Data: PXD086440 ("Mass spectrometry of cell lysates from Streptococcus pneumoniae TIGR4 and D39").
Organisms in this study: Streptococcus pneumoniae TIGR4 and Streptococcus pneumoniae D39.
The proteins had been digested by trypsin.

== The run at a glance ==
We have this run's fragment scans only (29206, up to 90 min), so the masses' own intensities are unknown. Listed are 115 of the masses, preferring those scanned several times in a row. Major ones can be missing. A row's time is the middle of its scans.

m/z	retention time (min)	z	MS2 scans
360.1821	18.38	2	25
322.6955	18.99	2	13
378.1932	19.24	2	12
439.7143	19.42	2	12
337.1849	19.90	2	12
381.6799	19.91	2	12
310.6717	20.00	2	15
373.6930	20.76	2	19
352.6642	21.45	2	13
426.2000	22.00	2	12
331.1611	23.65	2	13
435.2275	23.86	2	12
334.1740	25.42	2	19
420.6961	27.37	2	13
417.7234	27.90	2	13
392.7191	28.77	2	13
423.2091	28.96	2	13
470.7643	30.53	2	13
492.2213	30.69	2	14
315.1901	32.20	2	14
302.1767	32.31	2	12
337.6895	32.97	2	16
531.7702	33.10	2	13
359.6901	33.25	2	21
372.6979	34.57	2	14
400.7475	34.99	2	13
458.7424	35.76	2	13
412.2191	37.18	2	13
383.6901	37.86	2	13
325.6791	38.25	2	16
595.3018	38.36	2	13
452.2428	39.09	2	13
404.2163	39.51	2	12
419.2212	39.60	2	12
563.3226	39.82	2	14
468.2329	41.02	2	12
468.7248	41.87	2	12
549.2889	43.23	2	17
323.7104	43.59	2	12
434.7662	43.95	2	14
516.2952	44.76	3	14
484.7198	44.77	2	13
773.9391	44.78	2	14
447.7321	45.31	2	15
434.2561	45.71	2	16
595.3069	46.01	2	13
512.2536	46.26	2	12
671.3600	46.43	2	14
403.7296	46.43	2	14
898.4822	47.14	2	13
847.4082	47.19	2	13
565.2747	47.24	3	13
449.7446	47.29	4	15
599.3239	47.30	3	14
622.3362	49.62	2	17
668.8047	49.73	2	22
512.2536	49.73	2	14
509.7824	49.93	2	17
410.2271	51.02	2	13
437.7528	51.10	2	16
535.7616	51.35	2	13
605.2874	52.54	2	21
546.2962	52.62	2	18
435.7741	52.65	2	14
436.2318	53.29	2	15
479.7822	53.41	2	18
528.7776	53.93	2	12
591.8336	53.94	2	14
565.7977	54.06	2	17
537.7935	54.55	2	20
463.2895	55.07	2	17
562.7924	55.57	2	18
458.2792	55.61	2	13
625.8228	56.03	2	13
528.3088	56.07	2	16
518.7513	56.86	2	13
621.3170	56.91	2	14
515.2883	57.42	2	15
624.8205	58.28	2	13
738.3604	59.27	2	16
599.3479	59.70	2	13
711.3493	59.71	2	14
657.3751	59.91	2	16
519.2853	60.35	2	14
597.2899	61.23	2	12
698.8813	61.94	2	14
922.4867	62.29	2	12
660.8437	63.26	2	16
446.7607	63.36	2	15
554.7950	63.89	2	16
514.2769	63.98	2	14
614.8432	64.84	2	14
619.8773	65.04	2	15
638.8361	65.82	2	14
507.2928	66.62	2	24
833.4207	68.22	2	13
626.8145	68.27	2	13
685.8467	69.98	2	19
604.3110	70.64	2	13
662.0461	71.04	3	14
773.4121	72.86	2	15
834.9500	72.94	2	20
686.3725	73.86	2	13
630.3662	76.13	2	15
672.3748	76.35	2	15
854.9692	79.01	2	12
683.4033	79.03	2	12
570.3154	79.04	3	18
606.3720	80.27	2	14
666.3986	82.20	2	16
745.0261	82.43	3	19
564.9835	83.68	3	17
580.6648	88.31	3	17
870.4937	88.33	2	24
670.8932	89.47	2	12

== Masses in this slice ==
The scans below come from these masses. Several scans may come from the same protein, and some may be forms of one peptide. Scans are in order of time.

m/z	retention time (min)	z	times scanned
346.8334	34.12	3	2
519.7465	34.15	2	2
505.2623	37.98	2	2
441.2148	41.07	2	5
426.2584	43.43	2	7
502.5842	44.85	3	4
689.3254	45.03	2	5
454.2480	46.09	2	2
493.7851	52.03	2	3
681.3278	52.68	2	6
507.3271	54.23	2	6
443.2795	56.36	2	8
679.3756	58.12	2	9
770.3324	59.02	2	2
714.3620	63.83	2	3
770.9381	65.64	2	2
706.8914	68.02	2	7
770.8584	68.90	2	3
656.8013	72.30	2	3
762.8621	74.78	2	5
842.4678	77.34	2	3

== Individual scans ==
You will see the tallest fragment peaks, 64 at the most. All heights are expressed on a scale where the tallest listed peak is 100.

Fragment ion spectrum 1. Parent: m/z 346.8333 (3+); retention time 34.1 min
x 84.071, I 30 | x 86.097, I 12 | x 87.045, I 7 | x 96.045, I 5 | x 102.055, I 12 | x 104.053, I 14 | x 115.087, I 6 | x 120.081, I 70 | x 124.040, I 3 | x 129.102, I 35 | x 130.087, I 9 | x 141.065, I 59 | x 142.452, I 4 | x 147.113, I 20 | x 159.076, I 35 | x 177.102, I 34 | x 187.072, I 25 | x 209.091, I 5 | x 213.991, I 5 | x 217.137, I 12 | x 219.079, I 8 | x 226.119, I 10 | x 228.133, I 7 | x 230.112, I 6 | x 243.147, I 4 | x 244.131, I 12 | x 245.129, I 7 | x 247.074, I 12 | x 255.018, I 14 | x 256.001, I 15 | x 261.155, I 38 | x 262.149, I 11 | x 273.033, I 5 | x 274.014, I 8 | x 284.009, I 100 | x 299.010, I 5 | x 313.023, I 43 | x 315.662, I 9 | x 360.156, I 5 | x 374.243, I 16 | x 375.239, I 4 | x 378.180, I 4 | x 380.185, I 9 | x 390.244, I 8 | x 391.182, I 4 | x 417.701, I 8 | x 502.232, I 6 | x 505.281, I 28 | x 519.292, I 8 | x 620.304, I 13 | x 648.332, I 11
Top candidate: GFGEEESRK - 0.99
Peak identities: 120.081 -> imm. F; 129.102 -> y1-H2O; 177.102 -> a2; 147.113 -> y1; 102.055 -> imm. E; 648.332 -> y5; 315.662 -> y5-H2O^2+; 130.087 -> y1-NH3; 380.185 -> y6-H2O^2+; 390.244 -> y3; 417.701 -> y7^2+; 519.292 -> y4

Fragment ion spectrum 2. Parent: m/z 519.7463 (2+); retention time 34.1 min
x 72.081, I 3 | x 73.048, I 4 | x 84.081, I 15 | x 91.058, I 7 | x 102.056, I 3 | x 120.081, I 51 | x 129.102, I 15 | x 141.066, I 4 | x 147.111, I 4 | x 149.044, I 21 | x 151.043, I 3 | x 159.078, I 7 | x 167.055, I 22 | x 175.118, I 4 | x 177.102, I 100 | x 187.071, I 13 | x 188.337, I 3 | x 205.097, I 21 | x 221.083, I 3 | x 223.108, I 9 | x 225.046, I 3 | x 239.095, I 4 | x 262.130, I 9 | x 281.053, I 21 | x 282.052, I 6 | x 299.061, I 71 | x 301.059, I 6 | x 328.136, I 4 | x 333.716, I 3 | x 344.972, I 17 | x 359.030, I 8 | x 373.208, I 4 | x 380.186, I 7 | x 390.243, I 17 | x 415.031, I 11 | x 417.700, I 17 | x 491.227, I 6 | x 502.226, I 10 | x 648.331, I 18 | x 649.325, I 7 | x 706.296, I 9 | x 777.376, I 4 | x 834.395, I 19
Same neutral mass as scan 1, at another charge and at about the same time. The peaks in common include that scan's y1, y3, y5 and y7^2+.
Top candidate: GFGEEESRK - 0.99
Peak identities: 177.102 -> a2; 120.081 -> imm. F; 205.097 -> b2; 834.395 -> y7; 648.331 -> y5; 390.243 -> y3; 417.700 -> y7^2+; 84.081 -> imm. K-NH3; 129.102 -> y1-H2O; 187.071 -> internal GE; 502.226 -> internal EESR; 380.186 -> y6-H2O^2+; 159.078 -> internal GE-CO; 491.227 -> y8^2+; 777.376 -> y6; 147.111 -> y1; 102.056 -> imm. E

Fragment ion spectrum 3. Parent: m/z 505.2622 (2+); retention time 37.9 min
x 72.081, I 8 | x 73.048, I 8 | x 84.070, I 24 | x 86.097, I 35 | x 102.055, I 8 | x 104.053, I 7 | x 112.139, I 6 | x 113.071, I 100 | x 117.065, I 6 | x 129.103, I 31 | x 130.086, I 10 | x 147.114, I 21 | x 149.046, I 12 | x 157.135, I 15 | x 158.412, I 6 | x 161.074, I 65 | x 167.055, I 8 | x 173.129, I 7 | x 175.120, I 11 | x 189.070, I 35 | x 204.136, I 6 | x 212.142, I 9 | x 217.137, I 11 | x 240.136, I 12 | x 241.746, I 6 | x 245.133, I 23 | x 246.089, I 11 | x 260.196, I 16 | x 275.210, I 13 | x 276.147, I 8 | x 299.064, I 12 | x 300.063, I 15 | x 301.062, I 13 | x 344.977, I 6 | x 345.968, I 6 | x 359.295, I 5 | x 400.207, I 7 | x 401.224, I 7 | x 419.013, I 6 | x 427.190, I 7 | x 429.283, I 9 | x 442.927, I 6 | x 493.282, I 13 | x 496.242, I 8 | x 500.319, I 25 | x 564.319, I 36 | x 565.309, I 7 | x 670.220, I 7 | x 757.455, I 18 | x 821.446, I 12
Top candidate: GMGSIAAM[Oxidation]KK - 0.99
Peak identities: 161.074 -> a2; 564.319 -> y5; 86.097 -> imm. L/I; 189.070 -> b2; 129.103 -> y1-H2O; 500.319 -> y5-CH4SO; 147.114 -> y1; 757.455 -> y8-CH4SO; 275.210 -> y2; 493.282 -> y4; 246.089 -> b3; 130.086 -> y1-NH3; 429.283 -> y4-CH4SO; 104.053 -> imm. M

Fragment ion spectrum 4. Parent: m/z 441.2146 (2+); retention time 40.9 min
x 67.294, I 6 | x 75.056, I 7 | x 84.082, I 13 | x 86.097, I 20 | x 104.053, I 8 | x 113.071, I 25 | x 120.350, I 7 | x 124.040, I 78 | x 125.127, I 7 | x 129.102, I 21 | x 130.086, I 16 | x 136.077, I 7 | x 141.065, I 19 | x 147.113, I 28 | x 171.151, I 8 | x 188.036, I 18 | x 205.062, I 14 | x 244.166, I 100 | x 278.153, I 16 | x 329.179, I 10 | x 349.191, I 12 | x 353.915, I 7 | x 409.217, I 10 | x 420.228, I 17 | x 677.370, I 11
Top candidate: GM[Oxidation]GSIAAMK - 0.99
Peak identities: 147.113 -> y1; 129.102 -> y1-H2O; 86.097 -> imm. L/I; 141.065 -> b2-CH4SO; 420.228 -> y4; 278.153 -> y2; 130.086 -> y1-NH3; 205.062 -> b2; 84.082 -> imm. K-NH3; 349.191 -> y3; 677.370 -> y7; 409.217 -> p-CH4SO^2+; 104.053 -> imm. M

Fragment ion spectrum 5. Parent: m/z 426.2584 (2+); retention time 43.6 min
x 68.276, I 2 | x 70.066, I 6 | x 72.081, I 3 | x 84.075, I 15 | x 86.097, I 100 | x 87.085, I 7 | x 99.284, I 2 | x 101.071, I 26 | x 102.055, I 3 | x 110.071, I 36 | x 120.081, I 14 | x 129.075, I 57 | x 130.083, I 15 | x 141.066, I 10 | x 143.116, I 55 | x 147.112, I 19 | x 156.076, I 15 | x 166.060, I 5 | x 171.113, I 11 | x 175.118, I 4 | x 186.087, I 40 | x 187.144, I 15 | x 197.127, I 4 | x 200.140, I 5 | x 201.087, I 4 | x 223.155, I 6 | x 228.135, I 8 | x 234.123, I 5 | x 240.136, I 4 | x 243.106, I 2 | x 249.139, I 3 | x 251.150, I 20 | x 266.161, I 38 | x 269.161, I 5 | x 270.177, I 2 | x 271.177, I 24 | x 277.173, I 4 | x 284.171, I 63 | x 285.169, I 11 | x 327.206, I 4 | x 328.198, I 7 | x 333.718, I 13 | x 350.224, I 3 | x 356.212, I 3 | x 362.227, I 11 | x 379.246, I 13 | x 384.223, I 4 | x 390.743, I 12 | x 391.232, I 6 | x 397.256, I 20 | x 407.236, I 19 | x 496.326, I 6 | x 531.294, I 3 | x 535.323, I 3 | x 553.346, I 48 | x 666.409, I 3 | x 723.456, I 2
Top candidate: AGGLGVIHK - 0.99
Peak identities: 86.097 -> imm. L/I; 284.171 -> y2; 143.116 -> internal GL-CO; 553.346 -> y5; 186.087 -> b3; 266.161 -> y2-H2O; 110.071 -> imm. H; 101.071 -> a2; 397.256 -> y3; 251.150 -> internal IH; 147.112 -> y1; 333.718 -> y6^2+; 379.246 -> y3-H2O; 390.743 -> y8^2+; 362.227 -> y7^2+; 171.113 -> internal GL; 228.135 -> internal GGL; 223.155 -> internal IH-CO; 496.326 -> y4; 277.173 -> y5^2+; 72.081 -> imm. V; 723.456 -> y7

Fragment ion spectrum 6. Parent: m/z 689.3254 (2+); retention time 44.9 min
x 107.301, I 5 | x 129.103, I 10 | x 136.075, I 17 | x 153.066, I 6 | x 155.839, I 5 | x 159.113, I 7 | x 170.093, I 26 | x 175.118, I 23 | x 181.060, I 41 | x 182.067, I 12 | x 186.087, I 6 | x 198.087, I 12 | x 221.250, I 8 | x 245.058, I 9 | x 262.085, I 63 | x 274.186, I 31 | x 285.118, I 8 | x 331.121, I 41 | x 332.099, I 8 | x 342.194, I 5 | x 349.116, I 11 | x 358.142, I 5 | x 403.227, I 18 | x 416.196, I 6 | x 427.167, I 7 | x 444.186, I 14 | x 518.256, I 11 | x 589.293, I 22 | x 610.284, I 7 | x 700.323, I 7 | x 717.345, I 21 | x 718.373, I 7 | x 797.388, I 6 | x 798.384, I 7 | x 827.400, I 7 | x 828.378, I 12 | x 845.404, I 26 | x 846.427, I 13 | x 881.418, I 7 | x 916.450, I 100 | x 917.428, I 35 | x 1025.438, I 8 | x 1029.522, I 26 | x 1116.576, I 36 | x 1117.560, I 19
Top candidate: NM[Oxidation]SIAQQADEVR - 0.99
Peak identities: 916.450 -> y8; 262.085 -> b2; 1116.576 -> y10; 274.186 -> y2; 1029.522 -> y9; 845.404 -> y7; 175.118 -> y1; 589.293 -> y5; 717.345 -> y6; 403.227 -> y3; 444.186 -> b4-H2O; 198.087 -> b2-CH4SO; 828.378 -> y7-NH3; 349.116 -> b3; 518.256 -> y4; 245.058 -> b2-NH3; 285.118 -> b3-CH4SO; 700.323 -> y6-NH3; 827.400 -> y7-H2O

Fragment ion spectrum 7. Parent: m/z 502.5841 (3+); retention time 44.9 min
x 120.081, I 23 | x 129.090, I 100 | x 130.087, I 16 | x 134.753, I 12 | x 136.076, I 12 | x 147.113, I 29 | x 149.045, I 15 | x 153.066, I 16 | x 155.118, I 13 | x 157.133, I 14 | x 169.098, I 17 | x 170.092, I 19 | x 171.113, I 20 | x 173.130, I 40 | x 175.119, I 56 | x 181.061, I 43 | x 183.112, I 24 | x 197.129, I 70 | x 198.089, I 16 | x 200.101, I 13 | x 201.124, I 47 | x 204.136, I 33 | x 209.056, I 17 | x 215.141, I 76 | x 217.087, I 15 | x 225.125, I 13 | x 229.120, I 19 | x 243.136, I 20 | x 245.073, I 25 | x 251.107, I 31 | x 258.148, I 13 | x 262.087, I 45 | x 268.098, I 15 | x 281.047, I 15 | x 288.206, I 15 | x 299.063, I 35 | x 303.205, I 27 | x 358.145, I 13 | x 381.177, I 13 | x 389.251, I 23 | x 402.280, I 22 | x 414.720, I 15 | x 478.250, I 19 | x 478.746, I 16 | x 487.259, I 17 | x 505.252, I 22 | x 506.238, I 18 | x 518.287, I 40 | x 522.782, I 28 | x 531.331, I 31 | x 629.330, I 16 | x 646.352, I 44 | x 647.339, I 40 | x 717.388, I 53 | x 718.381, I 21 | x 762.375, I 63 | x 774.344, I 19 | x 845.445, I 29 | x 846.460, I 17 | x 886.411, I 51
Compared with scan 6, the neutral mass is about 128.09 Da heavier. Shared peaks include scan 6's b2. Shifted by that mass: that scan's y2 to 402.280 (y3 here), y3 to 531.331 (y4 here), y4 to 646.352 (y5 here), y5 to 717.388 (y6 here), y6 to 845.445 (y7 here).
Top candidate: NM[Oxidation]SIAQQADEVRK - 0.99
Peak identities: 717.388 -> y6; 262.087 -> b2; 646.352 -> y5; 531.331 -> y4; 845.445 -> y7; 147.113 -> y1; 522.782 -> y9^2+; 402.280 -> y3; 478.250 -> y8-H2O^2+; 487.259 -> y8^2+; 130.087 -> y1-NH3; 629.330 -> y5-NH3; 198.089 -> b2-CH4SO; 478.746 -> y8-NH3^2+; 414.720 -> y7-NH3^2+

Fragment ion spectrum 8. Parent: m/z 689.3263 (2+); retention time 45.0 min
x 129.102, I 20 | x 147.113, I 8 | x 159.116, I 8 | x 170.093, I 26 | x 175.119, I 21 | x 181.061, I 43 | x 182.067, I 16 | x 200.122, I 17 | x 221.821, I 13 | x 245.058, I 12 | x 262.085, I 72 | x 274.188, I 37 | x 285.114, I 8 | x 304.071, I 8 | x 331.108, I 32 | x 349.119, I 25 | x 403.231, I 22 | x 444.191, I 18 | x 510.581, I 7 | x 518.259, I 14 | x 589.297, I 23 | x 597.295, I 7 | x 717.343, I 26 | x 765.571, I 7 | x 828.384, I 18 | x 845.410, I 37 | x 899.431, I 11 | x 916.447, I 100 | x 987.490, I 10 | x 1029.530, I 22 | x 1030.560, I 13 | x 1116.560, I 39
The same precursor as scan 6 and at about the same time. The peaks in common include that scan's y3, y4, y5, y6, y7, y8, y9 and y10.
Top candidate: NM[Oxidation]SIAQQADEVR - 0.99
Peak identities: 916.447 -> y8; 262.085 -> b2; 1116.560 -> y10; 274.188 -> y2; 845.410 -> y7; 331.108 -> b3-H2O; 717.343 -> y6; 349.119 -> b3; 589.297 -> y5; 403.231 -> y3; 1029.530 -> y9; 175.119 -> y1; 828.384 -> y7-NH3; 444.191 -> b4-H2O; 518.259 -> y4; 245.058 -> b2-NH3; 899.431 -> y8-NH3; 597.295 -> b6-CH4SO

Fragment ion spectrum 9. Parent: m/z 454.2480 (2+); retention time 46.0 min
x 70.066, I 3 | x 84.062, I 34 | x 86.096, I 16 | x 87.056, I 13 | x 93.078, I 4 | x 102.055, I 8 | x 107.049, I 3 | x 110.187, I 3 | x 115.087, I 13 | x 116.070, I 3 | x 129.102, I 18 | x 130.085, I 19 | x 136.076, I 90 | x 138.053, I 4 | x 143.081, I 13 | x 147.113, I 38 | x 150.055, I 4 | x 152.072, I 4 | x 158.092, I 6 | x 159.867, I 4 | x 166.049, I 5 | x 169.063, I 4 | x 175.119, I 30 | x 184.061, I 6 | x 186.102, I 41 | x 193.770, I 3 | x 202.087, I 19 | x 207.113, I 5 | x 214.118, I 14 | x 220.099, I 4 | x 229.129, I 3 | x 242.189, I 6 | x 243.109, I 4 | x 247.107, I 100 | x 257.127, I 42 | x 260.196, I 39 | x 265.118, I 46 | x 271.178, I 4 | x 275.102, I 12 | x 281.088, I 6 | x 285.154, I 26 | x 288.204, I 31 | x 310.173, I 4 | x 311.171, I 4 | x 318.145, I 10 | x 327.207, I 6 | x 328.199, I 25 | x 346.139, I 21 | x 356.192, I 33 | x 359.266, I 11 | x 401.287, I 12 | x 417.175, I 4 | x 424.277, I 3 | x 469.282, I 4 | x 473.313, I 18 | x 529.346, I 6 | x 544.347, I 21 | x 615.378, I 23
Top candidate: EYAANVIK - 0.99
Peak identities: 136.076 -> imm. Y; 265.118 -> a2; 260.196 -> y2; 147.113 -> y1; 356.192 -> internal AANV; 285.154 -> internal ANV; 615.378 -> y6; 544.347 -> y5; 346.139 -> b3-H2O; 130.085 -> y1-NH3; 473.313 -> y4; 129.102 -> y1-H2O; 86.096 -> imm. L/I; 87.056 -> imm. N; 275.102 -> b2-H2O; 359.266 -> y3; 102.055 -> a1; 242.189 -> y2-H2O; 417.175 -> b4-H2O

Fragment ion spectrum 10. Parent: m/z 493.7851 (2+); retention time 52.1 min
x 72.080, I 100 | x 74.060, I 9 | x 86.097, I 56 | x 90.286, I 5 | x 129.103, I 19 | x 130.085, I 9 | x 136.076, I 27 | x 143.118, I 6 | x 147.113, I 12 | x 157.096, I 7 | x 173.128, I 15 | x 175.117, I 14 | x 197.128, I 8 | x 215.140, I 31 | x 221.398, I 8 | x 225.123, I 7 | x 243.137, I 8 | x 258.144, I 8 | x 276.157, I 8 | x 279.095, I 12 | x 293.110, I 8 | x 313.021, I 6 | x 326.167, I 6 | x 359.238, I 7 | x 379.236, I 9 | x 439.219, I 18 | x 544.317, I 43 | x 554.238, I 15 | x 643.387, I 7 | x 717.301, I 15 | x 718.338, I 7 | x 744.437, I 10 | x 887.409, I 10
Top candidate: ELTVGQAIR - 0.99
Peak identities: 72.080 -> imm. V; 86.097 -> imm. L/I; 544.317 -> y5; 215.140 -> a2; 129.103 -> internal VG-CO; 175.117 -> y1; 744.437 -> y7; 74.060 -> imm. T; 258.144 -> internal TVG; 243.137 -> b2; 643.387 -> y6; 225.123 -> b2-H2O; 157.096 -> internal VG; 359.238 -> y3; 326.167 -> b3-H2O

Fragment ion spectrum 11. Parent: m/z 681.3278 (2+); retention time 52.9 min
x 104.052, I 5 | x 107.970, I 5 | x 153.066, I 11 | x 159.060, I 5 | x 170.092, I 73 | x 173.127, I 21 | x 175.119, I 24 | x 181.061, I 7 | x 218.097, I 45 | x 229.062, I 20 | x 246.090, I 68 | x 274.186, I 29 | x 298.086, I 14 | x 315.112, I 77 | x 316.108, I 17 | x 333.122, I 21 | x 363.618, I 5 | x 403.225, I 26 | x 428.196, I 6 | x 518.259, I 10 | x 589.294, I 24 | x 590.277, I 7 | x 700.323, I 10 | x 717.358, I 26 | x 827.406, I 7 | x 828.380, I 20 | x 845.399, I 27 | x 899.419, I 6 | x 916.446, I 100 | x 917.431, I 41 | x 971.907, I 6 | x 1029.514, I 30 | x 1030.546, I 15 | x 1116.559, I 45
Relative to scan 6, the neutral mass is about 16.00 Da lighter. Shared peaks include that scan's y3, y4, y5, y6, y7, y8, y9 and y10. Shifted by that mass: that scan's b2 to 246.090, b3 to 333.122.
Top candidate: NMSIAQQADEVR - 0.99
Peak identities: 916.446 -> y8; 315.112 -> b3-H2O; 246.090 -> b2; 218.097 -> a2; 1116.559 -> y10; 1029.514 -> y9; 274.186 -> y2; 845.399 -> y7; 403.225 -> y3; 717.358 -> y6; 175.119 -> y1; 589.294 -> y5; 333.122 -> b3; 828.380 -> y7-NH3; 229.062 -> b2-NH3; 518.259 -> y4; 700.323 -> y6-NH3; 827.406 -> y7-H2O; 899.419 -> y8-NH3; 428.196 -> b4-H2O; 104.052 -> imm. M

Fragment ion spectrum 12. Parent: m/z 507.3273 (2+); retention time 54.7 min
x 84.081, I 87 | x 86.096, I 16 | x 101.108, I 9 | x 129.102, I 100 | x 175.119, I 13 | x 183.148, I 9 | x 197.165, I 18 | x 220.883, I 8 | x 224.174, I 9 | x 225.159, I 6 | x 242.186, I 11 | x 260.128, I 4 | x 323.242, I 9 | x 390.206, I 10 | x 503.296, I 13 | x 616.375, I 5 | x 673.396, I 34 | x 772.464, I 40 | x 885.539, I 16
Top candidate: KLVGILTNR - 0.99
Peak identities: 84.081 -> imm. K-NH3; 772.464 -> y7; 673.396 -> y6; 885.539 -> y8; 86.096 -> imm. L/I; 175.119 -> y1; 503.296 -> y4; 242.186 -> b2; 390.206 -> y3; 323.242 -> b3-H2O; 224.174 -> b2-H2O; 101.108 -> a1; 225.159 -> b2-NH3; 616.375 -> y5

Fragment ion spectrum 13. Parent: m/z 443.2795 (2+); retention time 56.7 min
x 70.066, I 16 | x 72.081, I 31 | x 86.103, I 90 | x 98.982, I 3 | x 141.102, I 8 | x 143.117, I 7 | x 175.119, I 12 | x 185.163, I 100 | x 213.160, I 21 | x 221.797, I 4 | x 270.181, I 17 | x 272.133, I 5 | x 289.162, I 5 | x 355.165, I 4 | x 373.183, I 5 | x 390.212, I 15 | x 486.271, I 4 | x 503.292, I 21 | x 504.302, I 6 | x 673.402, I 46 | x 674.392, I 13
Against scan 12, the neutral mass is about 128.10 Da lighter. Shared peaks include that scan's y1, y3, y4 and y6.
Top candidate: LVGILTNR - 0.99
Peak identities: 185.163 -> a2; 673.402 -> y6; 72.081 -> imm. V; 503.292 -> y4; 213.160 -> b2; 270.181 -> b3; 390.212 -> y3; 175.119 -> y1; 272.133 -> y2-NH3; 373.183 -> y3-NH3; 289.162 -> y2; 486.271 -> y4-NH3

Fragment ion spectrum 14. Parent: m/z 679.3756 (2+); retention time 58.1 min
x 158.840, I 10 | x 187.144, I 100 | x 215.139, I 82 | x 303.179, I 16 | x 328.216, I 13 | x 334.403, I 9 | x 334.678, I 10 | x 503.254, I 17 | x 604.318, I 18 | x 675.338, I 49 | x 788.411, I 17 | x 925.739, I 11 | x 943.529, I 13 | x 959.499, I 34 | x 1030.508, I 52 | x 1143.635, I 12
Top candidate: TLIAGNIATAEGAR - 0.99
Peak identities: 187.144 -> a2; 215.139 -> b2; 1030.508 -> y11; 675.338 -> y7; 959.499 -> y10; 503.254 -> y5; 788.411 -> y8; 303.179 -> y3; 328.216 -> b3

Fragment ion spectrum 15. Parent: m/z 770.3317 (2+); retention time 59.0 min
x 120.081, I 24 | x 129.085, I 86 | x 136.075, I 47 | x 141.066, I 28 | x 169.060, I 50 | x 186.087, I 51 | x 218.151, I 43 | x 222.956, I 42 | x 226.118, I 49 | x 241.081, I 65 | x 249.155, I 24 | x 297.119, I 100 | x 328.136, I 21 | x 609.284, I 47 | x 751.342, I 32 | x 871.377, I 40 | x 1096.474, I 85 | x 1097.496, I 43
Top candidate: EGQEPQFDFDEAK - 0.90
Peak identities: 297.119 -> b3-H2O; 1096.474 -> y9; 186.087 -> internal GQ; 169.060 -> b2-H2O; 226.118 -> internal PQ; 609.284 -> y5; 218.151 -> y2; 871.377 -> y7; 120.081 -> imm. F

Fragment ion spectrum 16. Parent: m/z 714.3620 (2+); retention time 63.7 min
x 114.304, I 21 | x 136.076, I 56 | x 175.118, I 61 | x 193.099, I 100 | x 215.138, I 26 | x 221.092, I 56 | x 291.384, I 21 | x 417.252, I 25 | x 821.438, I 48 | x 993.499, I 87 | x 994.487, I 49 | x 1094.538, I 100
Top candidate: GYITGDQYILER - 0.99
Peak identities: 193.099 -> a2; 1094.538 -> y9; 993.499 -> y8; 175.118 -> y1; 221.092 -> b2; 136.076 -> imm. Y; 821.438 -> y6; 215.138 -> internal IT; 417.252 -> y3

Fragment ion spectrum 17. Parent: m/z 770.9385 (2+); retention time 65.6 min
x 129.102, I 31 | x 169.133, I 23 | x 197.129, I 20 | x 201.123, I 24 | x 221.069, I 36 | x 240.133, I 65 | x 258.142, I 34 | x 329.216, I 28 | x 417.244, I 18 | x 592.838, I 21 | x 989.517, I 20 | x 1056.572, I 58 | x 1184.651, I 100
Top candidate: ISGVPVVETLENRK - 0.60; something else - 0.40
Peak identities: 1184.651 -> y10; 240.133 -> b3-H2O; 258.142 -> b3; 129.102 -> y1-H2O; 201.123 -> b2; 169.133 -> internal VP-CO; 592.838 -> y10^2+; 197.129 -> internal VP

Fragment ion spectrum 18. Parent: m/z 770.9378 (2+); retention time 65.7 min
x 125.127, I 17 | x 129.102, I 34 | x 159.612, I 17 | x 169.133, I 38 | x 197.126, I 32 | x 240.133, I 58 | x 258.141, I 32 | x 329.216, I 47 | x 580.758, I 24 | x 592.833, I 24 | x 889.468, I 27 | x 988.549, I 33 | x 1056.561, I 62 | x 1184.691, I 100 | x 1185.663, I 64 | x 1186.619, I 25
Top candidate: ISGVPVVETLENRK - 0.90
Peak identities: 240.133 -> b3-H2O; 129.102 -> y1-H2O; 988.549 -> y8; 258.141 -> b3; 889.468 -> y7; 592.833 -> y10^2+

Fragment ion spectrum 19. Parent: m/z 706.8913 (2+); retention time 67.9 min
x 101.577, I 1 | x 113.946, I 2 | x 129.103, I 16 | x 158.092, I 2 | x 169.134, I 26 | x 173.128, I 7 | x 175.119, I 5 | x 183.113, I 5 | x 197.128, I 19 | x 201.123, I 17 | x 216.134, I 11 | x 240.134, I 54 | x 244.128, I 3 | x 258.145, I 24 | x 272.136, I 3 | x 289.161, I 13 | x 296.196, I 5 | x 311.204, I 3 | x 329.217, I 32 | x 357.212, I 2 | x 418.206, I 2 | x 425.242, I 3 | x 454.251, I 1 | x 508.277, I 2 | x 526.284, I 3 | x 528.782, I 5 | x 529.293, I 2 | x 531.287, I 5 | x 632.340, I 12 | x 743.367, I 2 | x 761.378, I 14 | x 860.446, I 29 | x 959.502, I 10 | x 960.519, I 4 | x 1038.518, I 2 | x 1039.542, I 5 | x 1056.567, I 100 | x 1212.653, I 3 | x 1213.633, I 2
Relative to scan 18, the neutral mass is about 128.09 Da lighter. Shared peaks include scan 18's b3. Shifted by that mass, divided by the ion's charge: scan 18's y7 to 761.378 (y6 here), y8 to 860.446 (y7 here), y10^2+ to 528.782 (y9^2+ here).
Top candidate: ISGVPVVETLENR - 0.99
Peak identities: 1056.567 -> y9; 240.134 -> b3-H2O; 329.217 -> a4; 860.446 -> y7; 169.134 -> internal VP-CO; 258.145 -> b3; 197.128 -> internal VP; 201.123 -> b2; 761.378 -> y6; 289.161 -> y2; 632.340 -> y5; 959.502 -> y8; 173.128 -> a2; 1039.542 -> y9-NH3; 296.196 -> internal VPV; 175.119 -> y1; 183.113 -> b2-H2O; 531.287 -> y4; 528.782 -> y9^2+; 272.136 -> y2-NH3; 425.242 -> internal PVVE; 1212.653 -> y11; 526.284 -> internal PVVET; 244.128 -> internal SGV; 743.367 -> y6-H2O; 418.206 -> y3; 158.092 -> y1-NH3; 357.212 -> b4

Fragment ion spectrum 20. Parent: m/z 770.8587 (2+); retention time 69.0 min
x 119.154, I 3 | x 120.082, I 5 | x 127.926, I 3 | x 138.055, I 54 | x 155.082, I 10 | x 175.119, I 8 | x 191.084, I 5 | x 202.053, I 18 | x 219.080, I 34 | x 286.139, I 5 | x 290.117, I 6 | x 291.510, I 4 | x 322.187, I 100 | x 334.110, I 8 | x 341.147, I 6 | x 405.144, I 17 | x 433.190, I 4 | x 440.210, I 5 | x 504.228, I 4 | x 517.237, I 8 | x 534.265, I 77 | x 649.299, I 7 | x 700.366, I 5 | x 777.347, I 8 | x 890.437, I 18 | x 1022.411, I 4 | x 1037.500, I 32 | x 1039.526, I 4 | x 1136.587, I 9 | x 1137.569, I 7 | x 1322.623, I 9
Top candidate: AM[Oxidation]ADVFLQDPDFR - 0.99
Peak identities: 322.187 -> y2; 534.265 -> y4; 219.080 -> b2; 1037.500 -> y8; 890.437 -> y7; 405.144 -> b4; 155.082 -> b2-CH4SO; 1322.623 -> y11; 1136.587 -> y9; 517.237 -> y4-NH3; 175.119 -> y1; 777.347 -> y6; 649.299 -> y5; 290.117 -> b3; 341.147 -> b4-CH4SO; 286.139 -> internal ADV; 120.082 -> imm. F; 700.366 -> b7-CH4SO; 191.084 -> a2

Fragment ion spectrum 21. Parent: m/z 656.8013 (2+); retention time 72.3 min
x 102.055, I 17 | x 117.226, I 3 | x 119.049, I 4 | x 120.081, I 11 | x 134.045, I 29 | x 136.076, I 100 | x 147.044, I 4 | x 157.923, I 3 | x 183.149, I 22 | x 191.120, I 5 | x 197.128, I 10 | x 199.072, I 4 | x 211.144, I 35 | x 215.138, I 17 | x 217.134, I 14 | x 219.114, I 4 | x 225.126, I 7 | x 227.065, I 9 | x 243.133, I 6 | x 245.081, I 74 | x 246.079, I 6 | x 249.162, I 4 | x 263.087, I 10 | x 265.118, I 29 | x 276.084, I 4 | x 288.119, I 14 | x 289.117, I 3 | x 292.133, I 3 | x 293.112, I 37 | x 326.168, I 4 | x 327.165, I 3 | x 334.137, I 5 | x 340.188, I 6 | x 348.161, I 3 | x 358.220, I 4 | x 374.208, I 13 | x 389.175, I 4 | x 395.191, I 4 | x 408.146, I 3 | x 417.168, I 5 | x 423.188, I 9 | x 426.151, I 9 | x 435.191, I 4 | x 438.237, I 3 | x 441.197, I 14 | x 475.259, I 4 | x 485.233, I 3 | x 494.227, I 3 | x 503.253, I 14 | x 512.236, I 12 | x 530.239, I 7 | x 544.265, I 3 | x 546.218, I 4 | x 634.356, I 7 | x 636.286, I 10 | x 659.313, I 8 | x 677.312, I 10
Top candidate: ELTDAFPLYED - 0.99
Peak identities: 136.076 -> imm. Y; 293.112 -> internal YE; 211.144 -> internal PL; 134.045 -> y1; 265.118 -> internal YE-CO; 183.149 -> internal PL-CO; 215.138 -> a2; 102.055 -> a1; 288.119 -> internal TDA; 441.197 -> b4-H2O; 374.208 -> internal PLY; 512.236 -> b5-H2O; 120.081 -> imm. F; 677.312 -> b6; 636.286 -> y5; 263.087 -> y2; 426.151 -> y3; 530.239 -> b5; 225.126 -> b2-H2O; 243.133 -> b2; 334.137 -> internal DAF; 191.120 -> internal AF-CO; 326.168 -> b3-H2O; 219.114 -> internal AF

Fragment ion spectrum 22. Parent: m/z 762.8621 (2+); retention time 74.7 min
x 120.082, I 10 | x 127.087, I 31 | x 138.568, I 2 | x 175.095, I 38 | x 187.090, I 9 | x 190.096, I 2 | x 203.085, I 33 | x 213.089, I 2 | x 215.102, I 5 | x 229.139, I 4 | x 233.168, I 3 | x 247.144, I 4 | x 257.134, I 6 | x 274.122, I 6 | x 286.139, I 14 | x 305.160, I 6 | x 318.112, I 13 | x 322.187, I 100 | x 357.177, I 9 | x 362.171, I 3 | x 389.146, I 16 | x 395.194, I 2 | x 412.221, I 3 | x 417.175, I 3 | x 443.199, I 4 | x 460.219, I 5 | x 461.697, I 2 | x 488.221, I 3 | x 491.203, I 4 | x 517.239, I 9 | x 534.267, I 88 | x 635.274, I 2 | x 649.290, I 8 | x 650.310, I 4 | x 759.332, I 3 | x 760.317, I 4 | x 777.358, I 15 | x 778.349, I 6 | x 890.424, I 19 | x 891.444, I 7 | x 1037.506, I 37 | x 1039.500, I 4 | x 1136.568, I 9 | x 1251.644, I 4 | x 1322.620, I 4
Against scan 20, this peptide measures about 15.99 Da lighter. The peaks in common include scan 20's y2, y4, y5, y6, y7, y8, y9 and y11. Shifted by that mass: that scan's b2 to 203.085, b3 to 274.122, b4 to 389.146.
Top candidate: AMADVFLQDPDFR - 0.99
Peak identities: 322.187 -> y2; 534.267 -> y4; 1037.506 -> y8; 203.085 -> b2; 890.424 -> y7; 389.146 -> b4; 777.358 -> y6; 286.139 -> internal ADV; 318.112 -> internal MAD; 120.082 -> imm. F; 517.239 -> y4-NH3; 357.177 -> internal LQD; 1136.568 -> y9; 649.290 -> y5; 305.160 -> y2-NH3; 274.122 -> b3; 460.219 -> a5; 215.102 -> internal DV; 247.144 -> internal VF; 760.317 -> y6-NH3; 1322.620 -> y11; 362.171 -> internal DVF; 488.221 -> b5; 759.332 -> y6-H2O; 635.274 -> b6

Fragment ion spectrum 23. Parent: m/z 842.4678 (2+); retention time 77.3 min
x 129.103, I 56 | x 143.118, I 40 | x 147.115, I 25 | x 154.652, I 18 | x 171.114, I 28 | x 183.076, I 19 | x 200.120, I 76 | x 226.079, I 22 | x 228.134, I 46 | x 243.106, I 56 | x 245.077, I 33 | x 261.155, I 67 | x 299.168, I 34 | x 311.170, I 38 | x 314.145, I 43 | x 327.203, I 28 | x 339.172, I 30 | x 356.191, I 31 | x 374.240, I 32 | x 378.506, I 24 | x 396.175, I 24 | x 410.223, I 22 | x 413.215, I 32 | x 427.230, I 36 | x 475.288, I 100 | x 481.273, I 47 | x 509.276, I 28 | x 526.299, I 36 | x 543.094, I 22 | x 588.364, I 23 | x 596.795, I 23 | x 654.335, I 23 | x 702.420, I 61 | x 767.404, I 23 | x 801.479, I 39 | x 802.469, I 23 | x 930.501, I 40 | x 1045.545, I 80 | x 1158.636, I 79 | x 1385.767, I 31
Top candidate: VAQNLLDEVNITLNK - 0.99
Peak identities: 475.288 -> y4; 1045.545 -> y9; 1158.636 -> y10; 261.155 -> y2; 702.420 -> y6; 129.103 -> y1-H2O; 228.134 -> internal NL; 314.145 -> internal AQN; 143.118 -> a2; 801.479 -> y7; 526.299 -> b5; 427.230 -> internal AQNL; 299.168 -> b3; 245.077 -> internal DE; 413.215 -> b4; 374.240 -> y3; 356.191 -> internal QNL; 1385.767 -> y12; 327.203 -> internal VNI; 509.276 -> b5-NH3; 171.114 -> b2; 147.115 -> y1; 588.364 -> y5

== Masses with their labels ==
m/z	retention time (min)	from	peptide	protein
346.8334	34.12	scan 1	GFGEEESRK	glyA
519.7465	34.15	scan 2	GFGEEESRK	glyA
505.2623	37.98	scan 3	GMGSIAAM[Oxidation]KK	guaB
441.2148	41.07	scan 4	GM[Oxidation]GSIAAMK	guaB
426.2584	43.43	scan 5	AGGLGVIHK	guaB
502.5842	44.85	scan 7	NM[Oxidation]SIAQQADEVRK	guaB
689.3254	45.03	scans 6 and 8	NM[Oxidation]SIAQQADEVR	guaB
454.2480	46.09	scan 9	EYAANVIK	glyA
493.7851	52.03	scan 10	ELTVGQAIR	mapZ
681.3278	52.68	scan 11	NMSIAQQADEVR	guaB
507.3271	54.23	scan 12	KLVGILTNR	guaB
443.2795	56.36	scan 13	LVGILTNR	guaB
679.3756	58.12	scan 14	TLIAGNIATAEGAR	guaB
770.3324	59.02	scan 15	EGQEPQFDFDEAK	a variant or close relative of mapZ
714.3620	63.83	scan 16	GYITGDQYILER	mapZ
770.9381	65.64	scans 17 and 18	ISGVPVVETLENRK	guaB
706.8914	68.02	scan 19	ISGVPVVETLENR	guaB
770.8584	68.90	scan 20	AM[Oxidation]ADVFLQDPDFR	glyA
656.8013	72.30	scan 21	ELTDAFPLYED	glyA
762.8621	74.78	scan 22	AMADVFLQDPDFR	glyA
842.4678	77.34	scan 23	VAQNLLDEVNITLNK	glyA

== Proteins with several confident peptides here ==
- Scans 1, 2, 9, 20, 21, 22 and 23: 5 peptides of Serine hydroxymethyltransferase (glyA, Q04KR0). These scans cover residues 285-292, 296-308, 332-346, 373-381 and 408-418 of its 418 residues.
- Scans 3, 4, 5, 6, 7, 8, 11, 12, 13, 14, 18 and 19: 10 peptides of Inosine-5'-monophosphate dehydrogenase (guaB, A0A0H2ZNT2). These scans cover residues 68-89, 122-143, 277-290 and 392-401 of its 492 residues. Scan 17 may belong here too.
- Scans 10, 15 and 16: 3 peptides of Mid-cell-anchored protein Z (mapZ, Q8DR55) or of its close relatives.